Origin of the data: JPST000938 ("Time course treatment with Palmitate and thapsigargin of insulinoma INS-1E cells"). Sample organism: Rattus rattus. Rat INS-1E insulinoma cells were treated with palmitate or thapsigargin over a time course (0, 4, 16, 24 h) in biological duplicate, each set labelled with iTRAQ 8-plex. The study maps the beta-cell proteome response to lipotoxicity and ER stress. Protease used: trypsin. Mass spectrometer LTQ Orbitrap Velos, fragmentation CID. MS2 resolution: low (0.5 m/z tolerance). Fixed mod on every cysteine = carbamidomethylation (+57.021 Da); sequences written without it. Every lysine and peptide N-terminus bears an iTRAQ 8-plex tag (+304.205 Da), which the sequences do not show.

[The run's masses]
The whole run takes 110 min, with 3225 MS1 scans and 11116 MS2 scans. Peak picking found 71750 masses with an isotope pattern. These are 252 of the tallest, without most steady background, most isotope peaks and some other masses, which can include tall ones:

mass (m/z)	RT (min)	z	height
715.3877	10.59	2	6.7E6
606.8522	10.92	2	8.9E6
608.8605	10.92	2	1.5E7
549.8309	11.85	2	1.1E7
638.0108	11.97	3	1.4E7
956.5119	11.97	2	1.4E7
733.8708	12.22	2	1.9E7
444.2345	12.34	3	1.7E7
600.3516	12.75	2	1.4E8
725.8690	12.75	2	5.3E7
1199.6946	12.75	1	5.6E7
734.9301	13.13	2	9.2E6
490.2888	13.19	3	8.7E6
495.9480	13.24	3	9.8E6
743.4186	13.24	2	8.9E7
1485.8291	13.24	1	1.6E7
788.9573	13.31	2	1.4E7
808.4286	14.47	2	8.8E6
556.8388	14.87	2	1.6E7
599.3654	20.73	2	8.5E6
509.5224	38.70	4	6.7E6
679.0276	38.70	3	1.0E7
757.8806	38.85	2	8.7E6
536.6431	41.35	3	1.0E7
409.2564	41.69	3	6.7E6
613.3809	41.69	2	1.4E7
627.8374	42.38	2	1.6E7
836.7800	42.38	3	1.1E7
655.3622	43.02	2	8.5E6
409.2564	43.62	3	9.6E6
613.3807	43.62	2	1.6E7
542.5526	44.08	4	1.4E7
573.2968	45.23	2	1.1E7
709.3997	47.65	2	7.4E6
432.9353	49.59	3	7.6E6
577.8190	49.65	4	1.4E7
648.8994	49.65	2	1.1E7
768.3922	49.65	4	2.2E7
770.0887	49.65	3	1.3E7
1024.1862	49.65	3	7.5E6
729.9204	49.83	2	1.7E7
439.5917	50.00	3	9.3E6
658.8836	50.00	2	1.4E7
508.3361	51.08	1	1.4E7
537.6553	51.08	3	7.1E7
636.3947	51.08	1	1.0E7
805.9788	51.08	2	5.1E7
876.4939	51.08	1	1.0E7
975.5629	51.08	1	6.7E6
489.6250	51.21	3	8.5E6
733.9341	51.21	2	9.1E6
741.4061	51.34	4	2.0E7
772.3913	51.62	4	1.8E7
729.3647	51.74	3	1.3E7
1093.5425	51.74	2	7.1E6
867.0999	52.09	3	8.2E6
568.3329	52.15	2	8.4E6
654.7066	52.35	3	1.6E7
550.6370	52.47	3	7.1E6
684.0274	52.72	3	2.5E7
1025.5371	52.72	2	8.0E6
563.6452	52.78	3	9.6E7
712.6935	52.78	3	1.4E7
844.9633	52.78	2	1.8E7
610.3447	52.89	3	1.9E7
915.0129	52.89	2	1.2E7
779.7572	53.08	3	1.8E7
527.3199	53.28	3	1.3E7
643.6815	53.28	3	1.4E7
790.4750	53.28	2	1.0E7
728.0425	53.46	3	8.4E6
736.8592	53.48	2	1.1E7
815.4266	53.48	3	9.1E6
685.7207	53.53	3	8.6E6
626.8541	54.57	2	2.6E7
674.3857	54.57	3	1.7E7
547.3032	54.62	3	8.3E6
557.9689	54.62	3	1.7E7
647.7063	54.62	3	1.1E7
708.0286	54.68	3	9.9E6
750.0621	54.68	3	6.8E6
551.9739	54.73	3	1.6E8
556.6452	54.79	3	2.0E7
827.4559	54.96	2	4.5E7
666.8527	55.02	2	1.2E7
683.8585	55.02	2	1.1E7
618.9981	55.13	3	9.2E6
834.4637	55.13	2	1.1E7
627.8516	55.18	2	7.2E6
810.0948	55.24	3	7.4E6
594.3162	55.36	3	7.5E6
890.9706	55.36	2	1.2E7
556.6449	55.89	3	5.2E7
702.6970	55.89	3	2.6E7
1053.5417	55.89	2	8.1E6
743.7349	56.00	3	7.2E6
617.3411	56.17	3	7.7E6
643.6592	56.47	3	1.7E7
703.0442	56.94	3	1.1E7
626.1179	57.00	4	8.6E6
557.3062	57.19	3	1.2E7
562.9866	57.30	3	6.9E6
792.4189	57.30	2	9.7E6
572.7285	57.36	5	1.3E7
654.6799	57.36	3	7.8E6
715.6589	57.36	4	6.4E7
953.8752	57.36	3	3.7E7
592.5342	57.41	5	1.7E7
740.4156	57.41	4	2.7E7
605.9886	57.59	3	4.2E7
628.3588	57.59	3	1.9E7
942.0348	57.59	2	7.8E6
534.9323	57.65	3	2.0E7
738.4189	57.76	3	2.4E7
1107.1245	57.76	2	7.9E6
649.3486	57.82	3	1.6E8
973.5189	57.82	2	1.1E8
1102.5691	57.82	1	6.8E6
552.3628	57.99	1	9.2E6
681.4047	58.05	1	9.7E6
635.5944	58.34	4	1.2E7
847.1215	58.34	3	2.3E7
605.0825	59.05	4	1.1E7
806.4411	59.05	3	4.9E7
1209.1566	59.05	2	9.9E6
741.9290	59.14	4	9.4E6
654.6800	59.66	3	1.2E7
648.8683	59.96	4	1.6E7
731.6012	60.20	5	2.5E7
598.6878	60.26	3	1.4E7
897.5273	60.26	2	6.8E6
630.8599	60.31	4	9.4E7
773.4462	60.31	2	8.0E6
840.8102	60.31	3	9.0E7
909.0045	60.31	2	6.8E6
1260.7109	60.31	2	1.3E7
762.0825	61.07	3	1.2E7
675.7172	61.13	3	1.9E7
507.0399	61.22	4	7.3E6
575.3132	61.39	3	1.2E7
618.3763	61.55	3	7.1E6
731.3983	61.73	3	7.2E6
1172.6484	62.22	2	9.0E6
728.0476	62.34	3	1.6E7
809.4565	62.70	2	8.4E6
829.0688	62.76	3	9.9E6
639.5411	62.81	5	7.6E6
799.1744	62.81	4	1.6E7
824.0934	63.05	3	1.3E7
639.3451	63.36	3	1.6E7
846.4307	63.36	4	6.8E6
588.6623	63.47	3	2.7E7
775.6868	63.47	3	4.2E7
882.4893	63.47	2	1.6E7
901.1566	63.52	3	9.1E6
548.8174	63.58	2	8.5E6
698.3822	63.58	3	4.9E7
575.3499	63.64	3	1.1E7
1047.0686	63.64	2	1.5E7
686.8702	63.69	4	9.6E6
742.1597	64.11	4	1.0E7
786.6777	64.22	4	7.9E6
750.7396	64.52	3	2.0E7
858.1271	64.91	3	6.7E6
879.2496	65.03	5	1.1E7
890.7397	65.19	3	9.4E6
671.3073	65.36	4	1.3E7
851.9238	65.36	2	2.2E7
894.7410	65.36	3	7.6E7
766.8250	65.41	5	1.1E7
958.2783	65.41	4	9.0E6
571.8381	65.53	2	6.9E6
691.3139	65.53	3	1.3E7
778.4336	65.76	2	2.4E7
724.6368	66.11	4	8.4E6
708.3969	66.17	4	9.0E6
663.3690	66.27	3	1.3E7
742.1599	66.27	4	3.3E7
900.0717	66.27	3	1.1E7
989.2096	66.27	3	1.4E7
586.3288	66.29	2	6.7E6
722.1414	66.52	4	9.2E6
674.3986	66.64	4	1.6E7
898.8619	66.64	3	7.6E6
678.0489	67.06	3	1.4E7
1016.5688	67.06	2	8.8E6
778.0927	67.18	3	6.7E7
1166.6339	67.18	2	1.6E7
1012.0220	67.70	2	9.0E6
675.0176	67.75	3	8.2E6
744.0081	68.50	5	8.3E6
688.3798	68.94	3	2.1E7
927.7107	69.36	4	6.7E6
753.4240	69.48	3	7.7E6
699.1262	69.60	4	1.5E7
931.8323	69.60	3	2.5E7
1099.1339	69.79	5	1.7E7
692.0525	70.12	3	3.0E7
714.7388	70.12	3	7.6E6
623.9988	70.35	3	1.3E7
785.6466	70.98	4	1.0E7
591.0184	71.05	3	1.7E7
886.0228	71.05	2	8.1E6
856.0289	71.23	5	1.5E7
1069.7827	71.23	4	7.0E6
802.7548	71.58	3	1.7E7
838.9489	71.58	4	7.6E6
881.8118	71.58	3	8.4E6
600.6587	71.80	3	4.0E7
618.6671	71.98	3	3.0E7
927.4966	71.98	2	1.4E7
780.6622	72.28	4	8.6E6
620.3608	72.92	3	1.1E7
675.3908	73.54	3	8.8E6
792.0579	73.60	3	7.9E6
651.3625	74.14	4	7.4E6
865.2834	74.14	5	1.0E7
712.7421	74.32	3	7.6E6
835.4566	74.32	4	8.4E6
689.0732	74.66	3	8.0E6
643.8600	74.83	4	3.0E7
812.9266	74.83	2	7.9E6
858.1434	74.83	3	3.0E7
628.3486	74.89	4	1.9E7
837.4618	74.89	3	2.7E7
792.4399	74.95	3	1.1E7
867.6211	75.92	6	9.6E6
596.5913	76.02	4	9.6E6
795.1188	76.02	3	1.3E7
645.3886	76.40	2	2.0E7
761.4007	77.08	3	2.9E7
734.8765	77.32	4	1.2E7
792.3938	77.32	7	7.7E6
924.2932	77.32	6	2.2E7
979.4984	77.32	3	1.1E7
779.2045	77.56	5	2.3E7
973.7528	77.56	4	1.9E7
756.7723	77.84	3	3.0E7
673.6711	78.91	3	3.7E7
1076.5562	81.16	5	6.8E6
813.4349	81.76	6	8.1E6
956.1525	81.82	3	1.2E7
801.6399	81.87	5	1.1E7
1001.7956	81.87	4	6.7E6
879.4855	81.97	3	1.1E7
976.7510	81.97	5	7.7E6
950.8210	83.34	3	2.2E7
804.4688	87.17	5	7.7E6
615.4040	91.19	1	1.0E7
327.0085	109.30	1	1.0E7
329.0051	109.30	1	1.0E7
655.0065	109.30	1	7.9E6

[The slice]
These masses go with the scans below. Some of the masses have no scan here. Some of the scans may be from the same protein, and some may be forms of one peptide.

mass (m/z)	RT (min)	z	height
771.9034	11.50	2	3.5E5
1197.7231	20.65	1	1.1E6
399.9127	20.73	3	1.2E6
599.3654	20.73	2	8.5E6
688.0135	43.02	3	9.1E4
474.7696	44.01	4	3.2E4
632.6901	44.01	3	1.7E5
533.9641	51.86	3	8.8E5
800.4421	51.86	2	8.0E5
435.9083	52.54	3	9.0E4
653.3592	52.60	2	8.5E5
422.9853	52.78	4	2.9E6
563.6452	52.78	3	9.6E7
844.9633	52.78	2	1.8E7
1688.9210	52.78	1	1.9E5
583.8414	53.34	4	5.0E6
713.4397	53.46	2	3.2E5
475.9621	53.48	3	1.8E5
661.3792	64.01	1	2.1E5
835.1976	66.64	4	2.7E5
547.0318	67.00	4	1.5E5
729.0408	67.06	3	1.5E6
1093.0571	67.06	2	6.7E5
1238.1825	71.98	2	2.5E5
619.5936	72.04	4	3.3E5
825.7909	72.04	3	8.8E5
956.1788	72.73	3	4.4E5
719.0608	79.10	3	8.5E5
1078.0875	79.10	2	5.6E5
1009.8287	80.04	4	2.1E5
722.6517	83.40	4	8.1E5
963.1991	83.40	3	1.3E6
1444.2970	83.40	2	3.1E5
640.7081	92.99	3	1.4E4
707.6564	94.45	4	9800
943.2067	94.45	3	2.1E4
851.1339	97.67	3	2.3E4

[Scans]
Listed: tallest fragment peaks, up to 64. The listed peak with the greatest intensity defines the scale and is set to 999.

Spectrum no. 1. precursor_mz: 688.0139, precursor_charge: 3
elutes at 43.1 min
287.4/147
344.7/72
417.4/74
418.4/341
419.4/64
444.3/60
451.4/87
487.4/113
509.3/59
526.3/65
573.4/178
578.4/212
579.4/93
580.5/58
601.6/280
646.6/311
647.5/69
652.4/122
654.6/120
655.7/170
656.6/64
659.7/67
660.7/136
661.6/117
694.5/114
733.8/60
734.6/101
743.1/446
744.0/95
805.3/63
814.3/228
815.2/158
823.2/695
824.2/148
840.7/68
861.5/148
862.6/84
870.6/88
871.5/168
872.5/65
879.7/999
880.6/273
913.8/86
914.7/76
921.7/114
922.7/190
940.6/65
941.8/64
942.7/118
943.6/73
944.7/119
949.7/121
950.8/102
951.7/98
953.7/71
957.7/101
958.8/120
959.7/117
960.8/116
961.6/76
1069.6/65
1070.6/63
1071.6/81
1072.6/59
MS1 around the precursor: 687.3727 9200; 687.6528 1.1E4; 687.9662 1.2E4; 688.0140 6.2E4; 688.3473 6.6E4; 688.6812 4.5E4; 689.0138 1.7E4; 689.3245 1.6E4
Fragment assignments: [(823.2, "y14 2+"), (743.1, "y13 2+"), (418.4, "b1"), (601.6, "y10 2+"), (578.4, "b2"), (573.4, "y4"), (871.5, "y7-NH3"), (861.5, "b5"), (287.4, "y4 2+"), (944.7, "b14 2+"), (694.5, "y12 2+"), (579.4, "b2 isotope"), (862.6, "b5 isotope"), (344.7, "y5 2+"), (872.5, "y7-NH3 isotope"), (1069.6, "y9-H2O"), (419.4, "b1 isotope"), (444.3, "y3")]
Sequences that fit:
* ICPGENQAAEDELRR - confident, 99%

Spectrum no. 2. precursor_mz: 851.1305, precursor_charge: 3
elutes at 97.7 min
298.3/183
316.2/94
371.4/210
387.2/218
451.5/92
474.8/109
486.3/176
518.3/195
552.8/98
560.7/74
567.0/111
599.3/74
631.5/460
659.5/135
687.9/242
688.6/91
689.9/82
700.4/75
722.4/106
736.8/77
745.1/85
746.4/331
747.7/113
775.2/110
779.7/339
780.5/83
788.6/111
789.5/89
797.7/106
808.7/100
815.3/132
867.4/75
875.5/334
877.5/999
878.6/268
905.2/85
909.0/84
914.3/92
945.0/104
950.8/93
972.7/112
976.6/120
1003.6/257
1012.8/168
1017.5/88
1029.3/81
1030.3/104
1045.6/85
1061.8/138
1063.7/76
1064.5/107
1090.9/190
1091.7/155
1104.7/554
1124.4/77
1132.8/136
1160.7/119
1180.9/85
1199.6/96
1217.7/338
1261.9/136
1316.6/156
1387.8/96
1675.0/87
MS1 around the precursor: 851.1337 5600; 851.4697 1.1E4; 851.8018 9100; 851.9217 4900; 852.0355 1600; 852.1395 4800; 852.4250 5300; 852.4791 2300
Fragment assignments: [(877.5, "y7"), (631.5, "b9 2+"), (779.7, "b12-H2O 2+"), (878.6, "y7 isotope"), (687.9, "b10 2+"), (371.4, "y3"), (1061.8, "b7"), (1261.9, "b9"), (1132.8, "b8"), (976.6, "y8"), (1160.7, "y10-NH3"), (788.6, "b12 2+"), (567.0, "b8 2+"), (914.3, "y16-H2O 2+"), (1675.0, "b13"), (745.1, "b11 2+"), (1045.6, "y9-H2O"), (1063.7, "y9")]
Sequences that fit:
* AM[Oxidation]LAQLLAELNSVPDFFPVR - fairly confident, 90%

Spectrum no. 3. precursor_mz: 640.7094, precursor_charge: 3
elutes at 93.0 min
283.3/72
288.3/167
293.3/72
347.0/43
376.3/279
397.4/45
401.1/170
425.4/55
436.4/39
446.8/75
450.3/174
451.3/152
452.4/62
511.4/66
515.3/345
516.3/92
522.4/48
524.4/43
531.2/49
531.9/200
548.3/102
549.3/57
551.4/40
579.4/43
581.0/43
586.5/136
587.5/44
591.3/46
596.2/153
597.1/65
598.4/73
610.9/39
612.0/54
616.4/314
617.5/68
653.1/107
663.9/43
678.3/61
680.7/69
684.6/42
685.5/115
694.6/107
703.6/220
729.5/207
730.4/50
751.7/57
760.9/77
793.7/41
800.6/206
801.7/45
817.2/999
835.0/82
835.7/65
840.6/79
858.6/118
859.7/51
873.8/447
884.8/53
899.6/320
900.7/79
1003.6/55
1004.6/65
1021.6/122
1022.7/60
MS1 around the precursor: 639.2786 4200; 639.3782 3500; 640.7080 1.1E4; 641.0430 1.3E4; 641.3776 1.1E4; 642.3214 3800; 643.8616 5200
Fragment assignments: [(817.2, "b12 2+"), (873.8, "b13 2+"), (515.3, "y4"), (899.6, "b6"), (616.4, "y5"), (376.3, "b1"), (703.6, "b10 2+"), (729.5, "y6"), (800.6, "b5"), (531.9, "b7 2+"), (288.3, "y2"), (596.2, "b8 2+"), (586.5, "b3"), (1021.6, "y8"), (858.6, "y7"), (685.5, "b4"), (694.6, "b10-H2O 2+"), (653.1, "b9 2+"), (516.3, "y4 isotope"), (900.7, "b6 isotope"), (617.5, "y5 isotope"), (511.4, "y8 2+"), (1022.7, "y8 isotope"), (1003.6, "y8-H2O"), (859.7, "y7 isotope"), (730.4, "y6 isotope"), (801.7, "b5 isotope")]
Sequences that fit:
* APLVDVYELTNLLR - confident, 99%

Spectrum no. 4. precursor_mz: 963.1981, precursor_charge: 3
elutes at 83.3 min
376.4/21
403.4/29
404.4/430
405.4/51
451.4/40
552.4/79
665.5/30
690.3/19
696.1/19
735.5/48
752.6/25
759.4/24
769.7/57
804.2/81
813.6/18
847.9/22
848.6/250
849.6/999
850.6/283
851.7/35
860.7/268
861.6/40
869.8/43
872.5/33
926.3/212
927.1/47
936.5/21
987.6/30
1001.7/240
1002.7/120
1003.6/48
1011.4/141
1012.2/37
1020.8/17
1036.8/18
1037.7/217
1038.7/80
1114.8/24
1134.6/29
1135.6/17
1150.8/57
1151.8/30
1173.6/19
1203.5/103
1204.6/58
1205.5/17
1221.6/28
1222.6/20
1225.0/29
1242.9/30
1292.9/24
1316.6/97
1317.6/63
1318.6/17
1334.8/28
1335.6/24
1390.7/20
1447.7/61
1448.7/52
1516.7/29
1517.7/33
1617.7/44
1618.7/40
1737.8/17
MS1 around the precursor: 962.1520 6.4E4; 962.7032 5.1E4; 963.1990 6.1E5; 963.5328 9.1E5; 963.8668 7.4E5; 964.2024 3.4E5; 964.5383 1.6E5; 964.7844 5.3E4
Fragment assignments: [(849.6, "y5"), (404.4, "b1"), (850.6, "y5 isotope"), (860.7, "b13-H2O 2+"), (848.6, "b5"), (1037.7, "y7"), (926.3, "b14 2+"), (804.2, "b12-H2O 2+"), (1038.7, "y7 isotope"), (552.4, "y2"), (769.7, "b11 2+"), (405.4, "b1 isotope"), (869.8, "b13 2+"), (451.4, "y1"), (665.5, "y3"), (1242.9, "y20 2+"), (752.6, "y4"), (376.4, "a1"), (1390.7, "b10")]
Sequences that fit:
* VPSFLPNSDEFSLLSTPSITK - confident, 99%

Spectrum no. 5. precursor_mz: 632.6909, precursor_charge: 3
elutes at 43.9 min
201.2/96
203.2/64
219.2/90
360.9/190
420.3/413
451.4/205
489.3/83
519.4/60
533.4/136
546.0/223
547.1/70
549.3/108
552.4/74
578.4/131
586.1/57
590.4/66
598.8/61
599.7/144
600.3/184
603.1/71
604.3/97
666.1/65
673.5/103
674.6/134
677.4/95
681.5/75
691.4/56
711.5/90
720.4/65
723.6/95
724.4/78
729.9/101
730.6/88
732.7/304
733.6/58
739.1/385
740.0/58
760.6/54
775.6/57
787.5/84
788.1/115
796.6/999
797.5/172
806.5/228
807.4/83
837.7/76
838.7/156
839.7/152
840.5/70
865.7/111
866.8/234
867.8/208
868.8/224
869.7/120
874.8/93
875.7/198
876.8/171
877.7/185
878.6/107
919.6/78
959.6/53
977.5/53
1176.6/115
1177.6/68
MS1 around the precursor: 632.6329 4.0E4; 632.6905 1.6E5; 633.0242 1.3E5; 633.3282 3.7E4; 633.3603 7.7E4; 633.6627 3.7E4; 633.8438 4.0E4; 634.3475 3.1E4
Fragment assignments: [(420.3, "b1"), (739.1, "y9 2+"), (806.5, "b4"), (546.0, "y6 2+"), (451.4, "y1"), (360.9, "y3 2+"), (674.6, "y8 2+"), (1176.6, "b7"), (549.3, "b2"), (677.4, "b3"), (723.6, "b9 2+"), (807.4, "b4 isotope"), (489.3, "y5 2+"), (919.6, "b5"), (1177.6, "b7 isotope"), (590.4, "y2-NH3"), (720.4, "y3"), (977.5, "y5"), (959.6, "y5-H2O")]
Sequences that fit:
* DEQELQEIRK - confident, 99%

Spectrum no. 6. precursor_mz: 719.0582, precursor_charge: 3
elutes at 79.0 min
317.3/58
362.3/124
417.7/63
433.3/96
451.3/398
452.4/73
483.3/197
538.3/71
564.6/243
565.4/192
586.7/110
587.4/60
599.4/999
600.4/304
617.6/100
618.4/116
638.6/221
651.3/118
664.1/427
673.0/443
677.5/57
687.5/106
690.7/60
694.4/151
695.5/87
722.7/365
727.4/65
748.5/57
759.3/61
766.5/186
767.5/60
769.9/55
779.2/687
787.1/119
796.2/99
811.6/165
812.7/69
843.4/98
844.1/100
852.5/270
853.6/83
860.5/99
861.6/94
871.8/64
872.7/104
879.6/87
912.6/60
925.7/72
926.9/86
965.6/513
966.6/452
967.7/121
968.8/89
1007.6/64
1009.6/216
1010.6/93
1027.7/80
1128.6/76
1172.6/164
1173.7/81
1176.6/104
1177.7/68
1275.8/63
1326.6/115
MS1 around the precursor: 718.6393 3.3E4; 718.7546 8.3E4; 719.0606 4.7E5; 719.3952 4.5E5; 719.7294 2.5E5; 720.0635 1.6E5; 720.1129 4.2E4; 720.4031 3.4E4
Fragment assignments: [(599.4, "y5"), (779.2, "b11 2+"), (965.6, "b6"), (673.0, "b9 2+"), (664.1, "b9-H2O 2+"), (722.7, "b10 2+"), (600.4, "y5 isotope"), (852.5, "b5"), (1009.6, "y9-H2O"), (483.3, "b6 2+"), (811.6, "y7"), (1172.6, "y10-H2O"), (694.4, "y6-H2O"), (618.4, "b3"), (687.5, "b4-H2O"), (433.3, "b1"), (1010.6, "y9-H2O isotope"), (926.9, "b14 2+"), (853.6, "b5 isotope"), (1173.7, "y10-H2O isotope"), (1027.7, "y9"), (1128.6, "b7"), (812.7, "y7 isotope"), (912.6, "y8")]
Sequences that fit:
* QNASFLYDTVLPVVER - confident, 99%

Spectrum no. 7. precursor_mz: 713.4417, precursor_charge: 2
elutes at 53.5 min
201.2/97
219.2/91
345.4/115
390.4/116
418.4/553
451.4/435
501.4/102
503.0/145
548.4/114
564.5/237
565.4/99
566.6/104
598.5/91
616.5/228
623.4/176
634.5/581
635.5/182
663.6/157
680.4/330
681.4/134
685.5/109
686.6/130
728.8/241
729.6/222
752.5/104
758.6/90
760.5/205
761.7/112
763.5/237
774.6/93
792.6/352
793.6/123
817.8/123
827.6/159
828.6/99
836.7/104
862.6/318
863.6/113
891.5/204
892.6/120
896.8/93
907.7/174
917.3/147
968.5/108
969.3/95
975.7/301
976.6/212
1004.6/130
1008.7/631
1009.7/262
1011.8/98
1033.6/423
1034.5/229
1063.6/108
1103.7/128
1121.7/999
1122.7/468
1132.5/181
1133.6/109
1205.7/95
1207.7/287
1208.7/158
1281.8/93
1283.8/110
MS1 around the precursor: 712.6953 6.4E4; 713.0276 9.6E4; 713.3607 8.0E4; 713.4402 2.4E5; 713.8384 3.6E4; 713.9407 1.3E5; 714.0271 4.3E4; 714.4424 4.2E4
Fragment assignments: [(1008.7, "y6"), (634.5, "b3"), (418.4, "b1"), (451.4, "y1"), (792.6, "y4"), (862.6, "b5"), (975.7, "b6"), (1009.7, "y6 isotope"), (564.5, "y2"), (763.5, "b4"), (616.5, "b3-H2O"), (976.6, "b6 isotope"), (635.5, "b3 isotope"), (907.7, "y5"), (663.6, "y3"), (793.6, "y4 isotope"), (390.4, "a1"), (863.6, "b5 isotope"), (501.4, "b2-H2O"), (565.4, "y2 isotope"), (774.6, "y4-H2O")]
Sequences that fit:
* ITDEVLK - confident, 99%

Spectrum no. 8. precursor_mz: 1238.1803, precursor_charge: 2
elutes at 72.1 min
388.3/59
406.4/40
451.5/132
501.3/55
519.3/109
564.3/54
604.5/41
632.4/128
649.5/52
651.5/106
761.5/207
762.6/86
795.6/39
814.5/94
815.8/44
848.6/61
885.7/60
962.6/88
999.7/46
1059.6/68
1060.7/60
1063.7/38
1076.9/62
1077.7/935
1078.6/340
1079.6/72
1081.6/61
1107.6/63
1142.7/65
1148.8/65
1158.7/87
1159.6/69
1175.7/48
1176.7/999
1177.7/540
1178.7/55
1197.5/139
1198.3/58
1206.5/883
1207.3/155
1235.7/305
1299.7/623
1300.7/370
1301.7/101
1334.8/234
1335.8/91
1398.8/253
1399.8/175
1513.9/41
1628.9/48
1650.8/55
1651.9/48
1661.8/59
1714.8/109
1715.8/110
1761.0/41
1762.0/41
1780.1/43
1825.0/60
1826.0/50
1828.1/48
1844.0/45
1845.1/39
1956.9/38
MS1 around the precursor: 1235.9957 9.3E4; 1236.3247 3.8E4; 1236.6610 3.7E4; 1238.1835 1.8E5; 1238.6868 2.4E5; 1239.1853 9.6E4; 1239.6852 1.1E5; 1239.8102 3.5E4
Fragment assignments: [(1176.7, "b8"), (1077.7, "b7"), (1299.7, "y9"), (1177.7, "b8 isotope"), (1300.7, "y9 isotope"), (1078.6, "b7 isotope"), (1398.8, "y10"), (761.5, "b4"), (1399.8, "y10 isotope"), (451.5, "y1"), (632.4, "b3"), (1715.8, "y13 isotope"), (519.3, "b2"), (1714.8, "y13"), (651.5, "y3"), (814.5, "y4"), (962.6, "b6"), (1158.7, "b8-H2O"), (762.6, "b4 isotope"), (1059.6, "b7-H2O"), (1148.8, "a8"), (848.6, "b5"), (1825.0, "b14"), (885.7, "y5"), (1661.8, "b13"), (501.3, "b2-H2O"), (1844.0, "y14"), (1513.9, "y11"), (604.5, "a3"), (406.4, "b1"), (1845.1, "y14 isotope"), (1956.9, "y15")]
Sequences that fit:
* TILESNDVPGM[Oxidation]LAYSLK - confident, 99%

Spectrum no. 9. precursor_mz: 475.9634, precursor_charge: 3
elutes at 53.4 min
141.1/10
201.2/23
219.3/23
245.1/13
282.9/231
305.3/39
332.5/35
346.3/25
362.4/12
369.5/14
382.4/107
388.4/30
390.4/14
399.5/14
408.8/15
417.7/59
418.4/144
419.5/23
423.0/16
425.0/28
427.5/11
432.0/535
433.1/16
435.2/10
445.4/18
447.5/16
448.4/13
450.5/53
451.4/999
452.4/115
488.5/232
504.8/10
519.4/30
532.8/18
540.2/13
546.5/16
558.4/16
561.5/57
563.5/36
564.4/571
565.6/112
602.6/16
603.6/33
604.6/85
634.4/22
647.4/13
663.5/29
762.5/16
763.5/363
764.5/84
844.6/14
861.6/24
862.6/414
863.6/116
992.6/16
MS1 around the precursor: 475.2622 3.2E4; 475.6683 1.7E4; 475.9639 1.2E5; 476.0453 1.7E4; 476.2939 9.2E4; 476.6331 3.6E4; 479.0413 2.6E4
Same neutral mass as scan 7, at another charge and at about the same time. Shared peaks include scan 7's b1, b3, b4, b5, y1, y2 and y3.
Fragment assignments: [(451.4, "y1"), (564.4, "y2"), (432.0, "b5 2+"), (862.6, "b5"), (763.5, "b4"), (488.5, "b6 2+"), (282.9, "y2 2+"), (418.4, "b1"), (863.6, "b5 isotope"), (452.4, "y1 isotope"), (565.6, "y2 isotope"), (382.4, "b4 2+"), (764.5, "b4 isotope"), (332.5, "y3 2+"), (519.4, "b2"), (663.5, "y3"), (419.5, "b1 isotope"), (634.4, "b3")]
Sequences that fit:
* ITDEVLK - confident, 98%

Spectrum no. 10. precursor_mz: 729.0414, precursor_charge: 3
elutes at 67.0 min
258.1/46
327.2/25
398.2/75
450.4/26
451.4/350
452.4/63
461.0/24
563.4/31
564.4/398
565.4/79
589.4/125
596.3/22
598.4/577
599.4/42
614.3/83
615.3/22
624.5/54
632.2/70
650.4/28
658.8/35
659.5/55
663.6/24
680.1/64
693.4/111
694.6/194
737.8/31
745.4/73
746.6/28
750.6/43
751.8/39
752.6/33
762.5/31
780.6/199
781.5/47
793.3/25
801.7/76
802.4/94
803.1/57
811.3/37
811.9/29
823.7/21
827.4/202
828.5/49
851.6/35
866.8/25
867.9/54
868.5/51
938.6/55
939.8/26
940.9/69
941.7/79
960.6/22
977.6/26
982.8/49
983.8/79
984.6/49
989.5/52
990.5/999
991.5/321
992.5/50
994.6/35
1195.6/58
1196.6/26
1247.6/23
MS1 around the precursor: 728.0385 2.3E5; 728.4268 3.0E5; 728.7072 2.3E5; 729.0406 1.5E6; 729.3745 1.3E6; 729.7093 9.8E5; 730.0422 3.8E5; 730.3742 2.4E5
Fragment assignments: [(990.5, "b5"), (598.4, "y8 2+"), (564.4, "y2"), (451.4, "y1"), (991.5, "b5 isotope"), (827.4, "b4"), (780.6, "y4"), (694.6, "b9-H2O 2+"), (589.4, "y8-H2O 2+"), (693.4, "y3"), (802.4, "b11-H2O 2+"), (565.4, "y2 isotope"), (680.1, "y9 2+"), (1195.6, "y8"), (938.6, "y6"), (828.5, "b4 isotope"), (781.5, "y4 isotope"), (851.6, "y5"), (762.5, "y4-H2O"), (1196.6, "y8 isotope"), (1247.6, "b7")]
Sequences that fit:
* FM[Oxidation]DLYPCSASELK - confident, 99%

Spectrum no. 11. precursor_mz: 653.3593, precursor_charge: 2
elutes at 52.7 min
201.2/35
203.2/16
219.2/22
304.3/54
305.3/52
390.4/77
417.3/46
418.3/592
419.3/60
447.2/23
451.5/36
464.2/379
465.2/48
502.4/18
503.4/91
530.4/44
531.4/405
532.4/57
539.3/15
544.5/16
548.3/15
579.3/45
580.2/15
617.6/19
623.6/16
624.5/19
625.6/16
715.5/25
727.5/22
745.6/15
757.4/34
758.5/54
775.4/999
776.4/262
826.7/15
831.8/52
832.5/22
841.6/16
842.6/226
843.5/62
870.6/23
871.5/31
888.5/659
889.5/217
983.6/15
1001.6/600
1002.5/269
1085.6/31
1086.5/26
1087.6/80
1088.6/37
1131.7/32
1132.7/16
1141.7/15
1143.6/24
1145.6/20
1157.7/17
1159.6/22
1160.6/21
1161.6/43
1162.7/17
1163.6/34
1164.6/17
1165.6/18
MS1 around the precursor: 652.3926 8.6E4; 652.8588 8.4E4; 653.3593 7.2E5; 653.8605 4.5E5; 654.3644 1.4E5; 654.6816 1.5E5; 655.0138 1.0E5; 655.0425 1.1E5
Fragment assignments: [(775.4, "y6"), (888.5, "y7"), (418.3, "b1"), (531.4, "b2"), (464.2, "y3"), (776.4, "y6 isotope"), (842.6, "b5"), (889.5, "y7 isotope"), (503.4, "a2"), (390.4, "a1"), (843.5, "b5 isotope"), (419.3, "b1 isotope"), (532.4, "b2 isotope"), (304.3, "y2"), (758.5, "y6-NH3"), (465.2, "y3 isotope"), (579.3, "y4"), (757.4, "y6-H2O"), (1131.7, "b7"), (871.5, "y7-NH3"), (447.2, "y3-NH3"), (870.6, "y7-H2O"), (727.5, "b4"), (1132.7, "b7 isotope"), (580.2, "y4 isotope")]
Sequences that fit:
* LLPVDCER - confident, 99%

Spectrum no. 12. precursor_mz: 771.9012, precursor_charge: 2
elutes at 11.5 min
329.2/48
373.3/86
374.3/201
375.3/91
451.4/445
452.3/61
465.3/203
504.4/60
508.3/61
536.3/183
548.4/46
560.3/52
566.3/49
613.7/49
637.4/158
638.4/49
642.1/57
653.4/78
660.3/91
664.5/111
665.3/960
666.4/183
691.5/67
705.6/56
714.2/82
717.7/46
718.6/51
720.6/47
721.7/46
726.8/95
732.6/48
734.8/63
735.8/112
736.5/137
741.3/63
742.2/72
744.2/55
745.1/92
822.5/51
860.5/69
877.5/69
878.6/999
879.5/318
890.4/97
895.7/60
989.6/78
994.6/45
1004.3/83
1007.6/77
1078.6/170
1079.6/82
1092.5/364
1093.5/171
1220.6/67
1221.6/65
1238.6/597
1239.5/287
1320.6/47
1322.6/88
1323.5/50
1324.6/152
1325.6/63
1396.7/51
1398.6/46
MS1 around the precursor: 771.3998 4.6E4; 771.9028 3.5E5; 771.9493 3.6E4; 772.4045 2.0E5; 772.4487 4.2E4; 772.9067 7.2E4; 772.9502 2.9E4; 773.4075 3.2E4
Fragment assignments: [(878.6, "y6"), (665.3, "b3"), (451.4, "y1"), (1092.5, "b8"), (879.5, "y6 isotope"), (465.3, "b1"), (536.3, "b2"), (666.4, "b3 isotope"), (1093.5, "b8 isotope"), (1078.6, "y8"), (637.4, "a3"), (890.4, "b6"), (1079.6, "y8 isotope"), (989.6, "y7-H2O"), (653.4, "y3"), (1007.6, "y7"), (860.5, "y6-H2O"), (508.3, "a2"), (452.3, "y1 isotope"), (504.4, "y7 2+"), (566.3, "y2"), (548.4, "y2-H2O")]
Sequences that fit:
* CAEPGASDK - confident, 99%

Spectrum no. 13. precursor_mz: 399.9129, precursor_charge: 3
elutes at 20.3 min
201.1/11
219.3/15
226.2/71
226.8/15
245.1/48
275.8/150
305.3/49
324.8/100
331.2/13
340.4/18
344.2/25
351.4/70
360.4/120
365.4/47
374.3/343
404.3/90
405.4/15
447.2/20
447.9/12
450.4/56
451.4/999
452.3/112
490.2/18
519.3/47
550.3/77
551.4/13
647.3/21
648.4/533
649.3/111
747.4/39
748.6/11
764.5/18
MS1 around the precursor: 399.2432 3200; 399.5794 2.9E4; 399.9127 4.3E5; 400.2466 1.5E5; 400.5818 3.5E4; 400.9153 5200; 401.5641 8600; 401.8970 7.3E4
Fragment assignments: [(451.4, "y3"), (648.4, "b3"), (374.3, "b4 2+"), (275.8, "y4 2+"), (649.3, "b3 isotope"), (550.3, "y4"), (226.2, "y3 2+"), (747.4, "b4"), (647.3, "y5"), (748.6, "b4 isotope")]
Sequences that fit:
* FVPVYLR - fairly confident, 95%

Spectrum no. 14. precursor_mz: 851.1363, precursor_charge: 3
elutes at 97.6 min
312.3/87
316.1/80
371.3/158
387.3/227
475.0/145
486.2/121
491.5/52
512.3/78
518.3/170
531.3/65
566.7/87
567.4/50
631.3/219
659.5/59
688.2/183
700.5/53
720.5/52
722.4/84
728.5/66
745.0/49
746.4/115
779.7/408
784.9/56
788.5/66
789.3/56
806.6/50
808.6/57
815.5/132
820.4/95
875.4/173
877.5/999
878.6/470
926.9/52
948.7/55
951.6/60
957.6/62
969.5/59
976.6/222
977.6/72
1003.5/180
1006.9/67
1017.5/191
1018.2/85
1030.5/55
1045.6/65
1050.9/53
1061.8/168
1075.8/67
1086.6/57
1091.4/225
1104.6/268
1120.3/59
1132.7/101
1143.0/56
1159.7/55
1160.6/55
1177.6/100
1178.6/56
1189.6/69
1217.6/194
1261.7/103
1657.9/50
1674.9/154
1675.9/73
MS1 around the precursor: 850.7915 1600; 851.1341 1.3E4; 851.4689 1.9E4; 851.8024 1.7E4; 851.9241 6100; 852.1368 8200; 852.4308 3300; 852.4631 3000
Same precursor as scan 2 and at about the same time. The peaks in common include scan 2's b9 2+, b10 2+, b11 2+, b12 2+, b13, y3, y7 and y8.
Fragment assignments: [(877.5, "y7"), (878.6, "y7 isotope"), (779.7, "b12-H2O 2+"), (1091.4, "b17 2+"), (976.6, "y8"), (631.3, "b9 2+"), (1017.5, "b16 2+"), (688.2, "b10 2+"), (518.3, "y4"), (371.3, "y3"), (1674.9, "b13"), (475.0, "b6 2+"), (1261.7, "b9"), (1132.7, "b8"), (1177.6, "y10"), (1675.9, "b13 isotope"), (977.6, "y8 isotope"), (788.5, "b12 2+"), (1045.6, "y9-H2O"), (1178.6, "y10 isotope"), (1159.7, "y10-H2O"), (948.7, "b6"), (745.0, "b11 2+")]
Sequences that fit:
* AM[Oxidation]LAQLLAELNSVPDFFPVR - fairly confident, 90%

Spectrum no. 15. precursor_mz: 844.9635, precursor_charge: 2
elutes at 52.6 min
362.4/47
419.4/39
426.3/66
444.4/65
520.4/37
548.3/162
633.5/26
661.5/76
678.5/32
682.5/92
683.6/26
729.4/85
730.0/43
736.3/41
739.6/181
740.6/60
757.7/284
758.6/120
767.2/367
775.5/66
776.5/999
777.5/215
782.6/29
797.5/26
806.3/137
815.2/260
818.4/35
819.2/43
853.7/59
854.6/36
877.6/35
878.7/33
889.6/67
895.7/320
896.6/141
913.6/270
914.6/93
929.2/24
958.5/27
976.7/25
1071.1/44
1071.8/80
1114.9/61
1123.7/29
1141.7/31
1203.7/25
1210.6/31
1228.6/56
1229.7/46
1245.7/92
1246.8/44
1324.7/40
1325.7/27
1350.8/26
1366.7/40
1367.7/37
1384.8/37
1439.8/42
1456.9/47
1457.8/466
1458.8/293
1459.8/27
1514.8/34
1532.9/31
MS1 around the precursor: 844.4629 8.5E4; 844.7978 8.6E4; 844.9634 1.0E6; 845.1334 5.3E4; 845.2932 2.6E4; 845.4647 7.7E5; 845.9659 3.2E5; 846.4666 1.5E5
Fragment assignments: [(776.5, "b5"), (1457.8, "b11"), (895.7, "y8-H2O"), (1458.8, "b11 isotope"), (913.6, "y8"), (777.5, "b5 isotope"), (548.3, "b3"), (914.6, "y8 isotope"), (1245.7, "b9"), (729.4, "b11 2+"), (1071.8, "b8-H2O"), (661.5, "b4"), (889.6, "b6"), (426.3, "y4-H2O"), (444.4, "y4"), (362.4, "b1"), (1246.8, "b9 isotope"), (1439.8, "b11-H2O"), (419.4, "b2"), (520.4, "a3"), (1514.8, "b12"), (1141.7, "y10"), (1123.7, "y10-H2O"), (782.6, "y7-H2O"), (958.5, "b7-H2O"), (633.5, "a4"), (976.7, "b7")]
Sequences that fit:
* GGELDISLRPDGR - confident, 99%

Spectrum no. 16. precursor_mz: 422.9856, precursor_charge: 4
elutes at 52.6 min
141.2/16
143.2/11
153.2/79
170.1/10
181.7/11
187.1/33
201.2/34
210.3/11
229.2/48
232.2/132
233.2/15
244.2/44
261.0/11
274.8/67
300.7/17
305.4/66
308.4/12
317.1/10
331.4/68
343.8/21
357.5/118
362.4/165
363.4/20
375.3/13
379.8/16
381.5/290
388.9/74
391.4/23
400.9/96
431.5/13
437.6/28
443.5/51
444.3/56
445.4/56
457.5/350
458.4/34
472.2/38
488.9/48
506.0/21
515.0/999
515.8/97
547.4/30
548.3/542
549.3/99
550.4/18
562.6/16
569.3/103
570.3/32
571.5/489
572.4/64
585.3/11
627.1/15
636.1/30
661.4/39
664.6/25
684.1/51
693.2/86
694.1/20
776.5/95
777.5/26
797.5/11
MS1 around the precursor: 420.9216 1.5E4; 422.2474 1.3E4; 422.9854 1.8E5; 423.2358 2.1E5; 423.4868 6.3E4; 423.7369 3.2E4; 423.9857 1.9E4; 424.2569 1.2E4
Same neutral mass as scan 15, in a different charge state and at about the same time. Recurring here: scan 15's b1, b3, b4, b5 and y4.
Fragment assignments: [(515.0, "y9 2+"), (548.3, "b3"), (571.5, "y10 2+"), (457.5, "y8 2+"), (381.5, "y10 3+"), (362.4, "b1"), (232.2, "y2"), (357.5, "y6 2+"), (549.3, "b3 isotope"), (400.9, "y7 2+"), (776.5, "b5"), (445.4, "b6 2+"), (444.3, "y4"), (488.9, "b7 2+"), (661.4, "b4"), (636.1, "y11 2+"), (777.5, "b5 isotope"), (664.6, "y12 2+"), (391.4, "a2"), (363.4, "b1 isotope")]
Sequences that fit:
* GGELDISLRPDGR - confident, 99%

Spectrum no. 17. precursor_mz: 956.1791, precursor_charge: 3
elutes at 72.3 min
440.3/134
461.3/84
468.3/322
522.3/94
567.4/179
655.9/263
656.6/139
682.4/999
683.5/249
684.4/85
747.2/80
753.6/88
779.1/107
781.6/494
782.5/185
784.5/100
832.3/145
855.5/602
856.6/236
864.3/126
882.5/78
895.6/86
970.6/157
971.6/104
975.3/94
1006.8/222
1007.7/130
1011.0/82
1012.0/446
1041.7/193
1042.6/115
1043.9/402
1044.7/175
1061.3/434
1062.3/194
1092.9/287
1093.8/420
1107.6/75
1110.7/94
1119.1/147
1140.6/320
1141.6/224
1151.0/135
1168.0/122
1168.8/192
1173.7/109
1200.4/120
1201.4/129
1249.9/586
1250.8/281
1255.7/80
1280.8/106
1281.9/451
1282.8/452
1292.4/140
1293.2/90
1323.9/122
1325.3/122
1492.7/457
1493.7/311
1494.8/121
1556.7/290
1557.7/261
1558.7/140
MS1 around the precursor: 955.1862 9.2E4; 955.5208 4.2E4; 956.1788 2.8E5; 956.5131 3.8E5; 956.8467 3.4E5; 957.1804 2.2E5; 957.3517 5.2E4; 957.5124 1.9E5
Fragment assignments: [(682.4, "b3"), (855.5, "y7"), (781.6, "b4"), (1282.8, "a6"), (1043.9, "y16 2+"), (468.3, "b1"), (1140.6, "y10"), (1556.7, "y14"), (655.9, "b6 2+"), (1557.7, "y14 isotope"), (683.5, "b3 isotope"), (856.6, "y7 isotope"), (1141.6, "y10 isotope"), (1006.8, "b13 2+"), (1041.7, "y9"), (782.5, "b4 isotope"), (567.4, "b2"), (970.6, "y8"), (1151.0, "y18 2+"), (440.3, "a1"), (864.3, "b10 2+"), (1200.4, "y19 2+"), (1042.6, "y9 isotope"), (779.1, "y14 2+"), (971.6, "y8 isotope"), (784.5, "y6"), (522.3, "y4"), (1255.7, "y11")]
Sequences that fit:
* YVDVPKPGM[Oxidation]DVADAYVTFVR - confident, 99%

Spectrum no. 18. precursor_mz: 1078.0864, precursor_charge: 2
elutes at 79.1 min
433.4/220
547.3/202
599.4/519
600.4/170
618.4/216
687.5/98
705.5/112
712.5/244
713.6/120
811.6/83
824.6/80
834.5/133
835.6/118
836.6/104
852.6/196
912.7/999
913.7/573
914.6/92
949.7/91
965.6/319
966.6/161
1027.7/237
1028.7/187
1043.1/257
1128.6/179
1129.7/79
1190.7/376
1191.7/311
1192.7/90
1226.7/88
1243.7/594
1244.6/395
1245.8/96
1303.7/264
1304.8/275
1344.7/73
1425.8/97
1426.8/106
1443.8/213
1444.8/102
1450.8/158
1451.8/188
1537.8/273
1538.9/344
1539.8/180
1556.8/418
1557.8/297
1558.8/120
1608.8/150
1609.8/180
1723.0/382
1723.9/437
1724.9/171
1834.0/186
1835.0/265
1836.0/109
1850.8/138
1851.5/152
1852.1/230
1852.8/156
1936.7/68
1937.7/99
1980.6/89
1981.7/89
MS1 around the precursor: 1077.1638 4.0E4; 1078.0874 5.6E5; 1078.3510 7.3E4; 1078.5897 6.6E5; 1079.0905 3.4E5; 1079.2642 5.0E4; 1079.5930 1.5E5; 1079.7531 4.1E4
Same neutral mass as scan 6, at another charge and at about the same time. Shared peaks include that scan's b3, b5, b6, b7, y5, y7, y8 and y9.
Fragment assignments: [(912.7, "y8"), (1243.7, "b8"), (913.7, "y8 isotope"), (599.4, "y5"), (1723.9, "y15 isotope"), (1556.8, "b11"), (1244.6, "b8 isotope"), (1723.0, "y15"), (1190.7, "y10"), (1538.9, "b11-H2O"), (965.6, "b6"), (1191.7, "y10 isotope"), (1557.8, "b11 isotope"), (1537.8, "y13"), (1835.0, "b14-NH3"), (1303.7, "y11"), (712.5, "y6"), (1027.7, "y9"), (1852.1, "b14"), (433.4, "b1"), (618.4, "b3"), (1443.8, "b10"), (547.3, "b2"), (852.6, "b5"), (1028.7, "y9 isotope"), (1834.0, "b14-H2O"), (1539.8, "b11-H2O isotope"), (1609.8, "y14 isotope"), (1128.6, "b7"), (966.6, "b6 isotope"), (1450.8, "y12"), (1608.8, "y14"), (834.5, "b5-H2O"), (713.6, "y6 isotope"), (705.5, "b4"), (1836.0, "b14-NH3 isotope"), (1426.8, "b10-NH3"), (1444.8, "b10 isotope"), (687.5, "b4-H2O"), (1425.8, "b10-H2O"), (1226.7, "b8-NH3"), (811.6, "y7"), (824.6, "a5"), (1129.7, "b7 isotope"), (1344.7, "b9")]
Sequences that fit:
* QNASFLYDTVLPVVER - confident, 99%

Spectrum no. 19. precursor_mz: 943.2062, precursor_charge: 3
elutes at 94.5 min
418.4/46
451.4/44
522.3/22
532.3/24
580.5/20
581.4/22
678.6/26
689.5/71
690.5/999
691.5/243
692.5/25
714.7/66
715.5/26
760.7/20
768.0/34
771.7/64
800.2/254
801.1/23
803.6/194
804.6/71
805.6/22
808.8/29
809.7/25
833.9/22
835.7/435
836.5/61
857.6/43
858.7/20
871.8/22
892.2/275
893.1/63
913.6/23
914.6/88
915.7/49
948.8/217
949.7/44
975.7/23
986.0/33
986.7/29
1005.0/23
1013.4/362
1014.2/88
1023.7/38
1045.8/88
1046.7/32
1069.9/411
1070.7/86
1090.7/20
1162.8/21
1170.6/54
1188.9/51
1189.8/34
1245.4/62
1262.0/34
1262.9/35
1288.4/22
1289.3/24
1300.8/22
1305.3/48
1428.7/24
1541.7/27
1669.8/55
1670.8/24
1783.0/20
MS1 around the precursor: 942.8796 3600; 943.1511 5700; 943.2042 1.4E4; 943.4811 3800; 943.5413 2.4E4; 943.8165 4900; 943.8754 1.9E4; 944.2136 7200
Fragment assignments: [(690.5, "y4"), (835.7, "b12 2+"), (1069.9, "b16 2+"), (1013.4, "b15 2+"), (892.2, "b13 2+"), (800.2, "b11 2+"), (691.5, "y4 isotope"), (948.8, "b14 2+"), (803.6, "y5"), (1045.8, "y7"), (914.6, "y6-H2O"), (804.6, "y5 isotope"), (771.7, "b10 2+"), (1669.8, "b12"), (1170.6, "b7"), (418.4, "b1"), (451.4, "y1"), (1023.7, "b6"), (1046.7, "y7 isotope"), (1541.7, "b10"), (1670.8, "b12 isotope"), (1428.7, "b9"), (522.3, "y2"), (581.4, "b2"), (1783.0, "b13")]
Sequences that fit:
* LYNNITFEELGALLEIPAAK - confident, 99%

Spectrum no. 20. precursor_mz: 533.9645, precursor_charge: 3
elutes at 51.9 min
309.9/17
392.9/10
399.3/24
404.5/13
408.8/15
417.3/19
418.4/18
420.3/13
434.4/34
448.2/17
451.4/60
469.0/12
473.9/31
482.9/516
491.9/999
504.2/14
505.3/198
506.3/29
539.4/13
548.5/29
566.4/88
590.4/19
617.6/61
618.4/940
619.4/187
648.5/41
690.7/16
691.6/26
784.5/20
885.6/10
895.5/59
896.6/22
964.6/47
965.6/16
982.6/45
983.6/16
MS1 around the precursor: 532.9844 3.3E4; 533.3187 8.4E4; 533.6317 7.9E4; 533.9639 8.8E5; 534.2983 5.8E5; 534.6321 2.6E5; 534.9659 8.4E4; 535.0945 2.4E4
Fragment assignments: [(491.9, "y5 2+"), (618.4, "b3"), (482.9, "y5-H2O 2+"), (505.3, "b2"), (619.4, "b3 isotope"), (566.4, "y2"), (451.4, "y1"), (964.6, "y5-H2O"), (982.6, "y5"), (506.3, "b2 isotope"), (784.5, "y3"), (983.6, "y5 isotope"), (965.6, "y5-H2O isotope")]
Sequences that fit:
* EALPTW[Dioxidation]DK - fairly confident, 90%

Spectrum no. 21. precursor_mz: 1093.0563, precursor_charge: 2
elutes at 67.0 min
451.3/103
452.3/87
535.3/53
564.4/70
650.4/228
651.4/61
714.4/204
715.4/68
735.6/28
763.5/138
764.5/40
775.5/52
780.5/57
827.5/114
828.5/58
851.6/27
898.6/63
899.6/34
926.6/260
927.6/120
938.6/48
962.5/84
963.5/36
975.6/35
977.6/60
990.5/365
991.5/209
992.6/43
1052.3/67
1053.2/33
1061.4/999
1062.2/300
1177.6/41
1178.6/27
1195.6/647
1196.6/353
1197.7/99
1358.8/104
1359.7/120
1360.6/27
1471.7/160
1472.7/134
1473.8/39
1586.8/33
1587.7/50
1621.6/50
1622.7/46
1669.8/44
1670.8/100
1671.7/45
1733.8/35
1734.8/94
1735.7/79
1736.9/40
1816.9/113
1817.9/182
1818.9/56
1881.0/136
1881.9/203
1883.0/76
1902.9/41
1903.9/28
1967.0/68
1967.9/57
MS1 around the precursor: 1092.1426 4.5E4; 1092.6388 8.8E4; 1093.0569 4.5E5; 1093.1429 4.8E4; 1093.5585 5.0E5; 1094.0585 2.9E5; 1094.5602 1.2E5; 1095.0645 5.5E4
The same neutral mass as scan 10, at another charge and at about the same time. Shared peaks include scan 10's b4, b5, y1, y2, y4, y5, y6 and y8.
Fragment assignments: [(1195.6, "y8"), (990.5, "b5"), (1196.6, "y8 isotope"), (991.5, "b5 isotope"), (714.4, "b3"), (1471.7, "y10"), (763.5, "y4-NH3"), (1472.7, "y10 isotope"), (827.5, "b4"), (1358.8, "y9"), (451.3, "y1"), (1734.8, "b12"), (452.3, "b1"), (962.5, "a5"), (1735.7, "b12 isotope"), (564.4, "y2"), (715.4, "b3 isotope"), (828.5, "b4 isotope"), (780.5, "y4"), (1621.6, "b11"), (938.6, "y6"), (1622.7, "b11 isotope"), (1177.6, "y8-H2O"), (764.5, "y4-NH3 isotope"), (1733.8, "y12"), (1586.8, "y11"), (851.6, "y5")]
Sequences that fit:
* FM[Oxidation]DLYPCSASELK - confident, 99%

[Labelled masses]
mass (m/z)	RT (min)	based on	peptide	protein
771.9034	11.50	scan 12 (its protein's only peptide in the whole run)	CAEPGASDK	Efl1 (rests on one peptide)
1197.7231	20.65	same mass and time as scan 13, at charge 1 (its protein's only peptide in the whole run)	FVPVYLR	Nat10 (rests on one peptide)
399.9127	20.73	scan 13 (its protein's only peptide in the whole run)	FVPVYLR	Nat10 (rests on one peptide)
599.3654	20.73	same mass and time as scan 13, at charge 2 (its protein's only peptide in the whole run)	FVPVYLR	Nat10 (rests on one peptide)
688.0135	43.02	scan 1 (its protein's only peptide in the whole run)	ICPGENQAAEDELRR	Pms2 (rests on one peptide)
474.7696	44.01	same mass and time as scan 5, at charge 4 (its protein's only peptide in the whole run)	DEQELQEIRK	Dstyk (rests on one peptide)
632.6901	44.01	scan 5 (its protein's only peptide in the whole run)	DEQELQEIRK	Dstyk (rests on one peptide)
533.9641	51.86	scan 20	EALPTW[Dioxidation]DK	Cops4
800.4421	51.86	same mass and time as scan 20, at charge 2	EALPTW[Dioxidation]DK	Cops4
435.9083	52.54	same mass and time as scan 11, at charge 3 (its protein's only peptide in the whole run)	LLPVDCER	Lemd2 (rests on one peptide)
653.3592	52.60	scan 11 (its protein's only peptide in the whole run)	LLPVDCER	Lemd2 (rests on one peptide)
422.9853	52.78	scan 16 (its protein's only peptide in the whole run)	GGELDISLRPDGR	Pbld (rests on one peptide)
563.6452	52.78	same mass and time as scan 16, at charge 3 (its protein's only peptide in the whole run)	GGELDISLRPDGR	Pbld (rests on one peptide)
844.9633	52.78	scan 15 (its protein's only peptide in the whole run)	GGELDISLRPDGR	Pbld (rests on one peptide)
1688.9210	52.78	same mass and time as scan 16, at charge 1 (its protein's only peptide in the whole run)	GGELDISLRPDGR	Pbld (rests on one peptide)
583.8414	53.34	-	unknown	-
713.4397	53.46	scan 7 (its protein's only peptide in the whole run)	ITDEVLK	Bcl10 (rests on one peptide)
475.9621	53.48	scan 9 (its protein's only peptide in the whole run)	ITDEVLK	Bcl10 (rests on one peptide)
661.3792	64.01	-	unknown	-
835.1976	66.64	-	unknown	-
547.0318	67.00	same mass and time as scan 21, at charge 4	FM[Oxidation]DLYPCSASELK	Cstf3
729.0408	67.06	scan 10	FM[Oxidation]DLYPCSASELK	Cstf3
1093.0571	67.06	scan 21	FM[Oxidation]DLYPCSASELK	Cstf3
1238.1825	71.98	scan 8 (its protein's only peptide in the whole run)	TILESNDVPGM[Oxidation]LAYSLK	Psmd1 (rests on one peptide)
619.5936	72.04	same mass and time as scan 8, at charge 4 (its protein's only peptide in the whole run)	TILESNDVPGM[Oxidation]LAYSLK	Psmd1 (rests on one peptide)
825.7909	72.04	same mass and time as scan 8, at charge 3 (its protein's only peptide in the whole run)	TILESNDVPGM[Oxidation]LAYSLK	Psmd1 (rests on one peptide)
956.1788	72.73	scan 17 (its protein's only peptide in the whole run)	YVDVPKPGM[Oxidation]DVADAYVTFVR	Cadps (rests on one peptide)
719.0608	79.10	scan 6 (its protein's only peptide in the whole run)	QNASFLYDTVLPVVER	Exoc8 (rests on one peptide)
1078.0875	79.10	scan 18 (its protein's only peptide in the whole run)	QNASFLYDTVLPVVER	Exoc8 (rests on one peptide)
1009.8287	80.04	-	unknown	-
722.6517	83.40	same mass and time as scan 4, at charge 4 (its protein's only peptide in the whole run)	VPSFLPNSDEFSLLSTPSITK	Akap13 (rests on one peptide)
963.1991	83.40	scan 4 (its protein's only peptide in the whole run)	VPSFLPNSDEFSLLSTPSITK	Akap13 (rests on one peptide)
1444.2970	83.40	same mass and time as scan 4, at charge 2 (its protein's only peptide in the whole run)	VPSFLPNSDEFSLLSTPSITK	Akap13 (rests on one peptide)
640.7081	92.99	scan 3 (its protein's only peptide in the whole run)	APLVDVYELTNLLR	Malt1 (rests on one peptide)
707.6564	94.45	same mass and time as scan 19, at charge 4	LYNNITFEELGALLEIPAAK	Cops4
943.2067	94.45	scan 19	LYNNITFEELGALLEIPAAK	Cops4
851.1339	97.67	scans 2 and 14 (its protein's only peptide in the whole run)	AM[Oxidation]LAQLLAELNSVPDFFPVR	Cdca7l (rests on one peptide)

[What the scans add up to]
- Scans 19 and 20: 2 peptides of COP9 signalosome complex subunit 4 (Cops4, Q68FS2, Rattus norvegicus). These scans cover residues 315-334 and 365-372 of its 406 residues.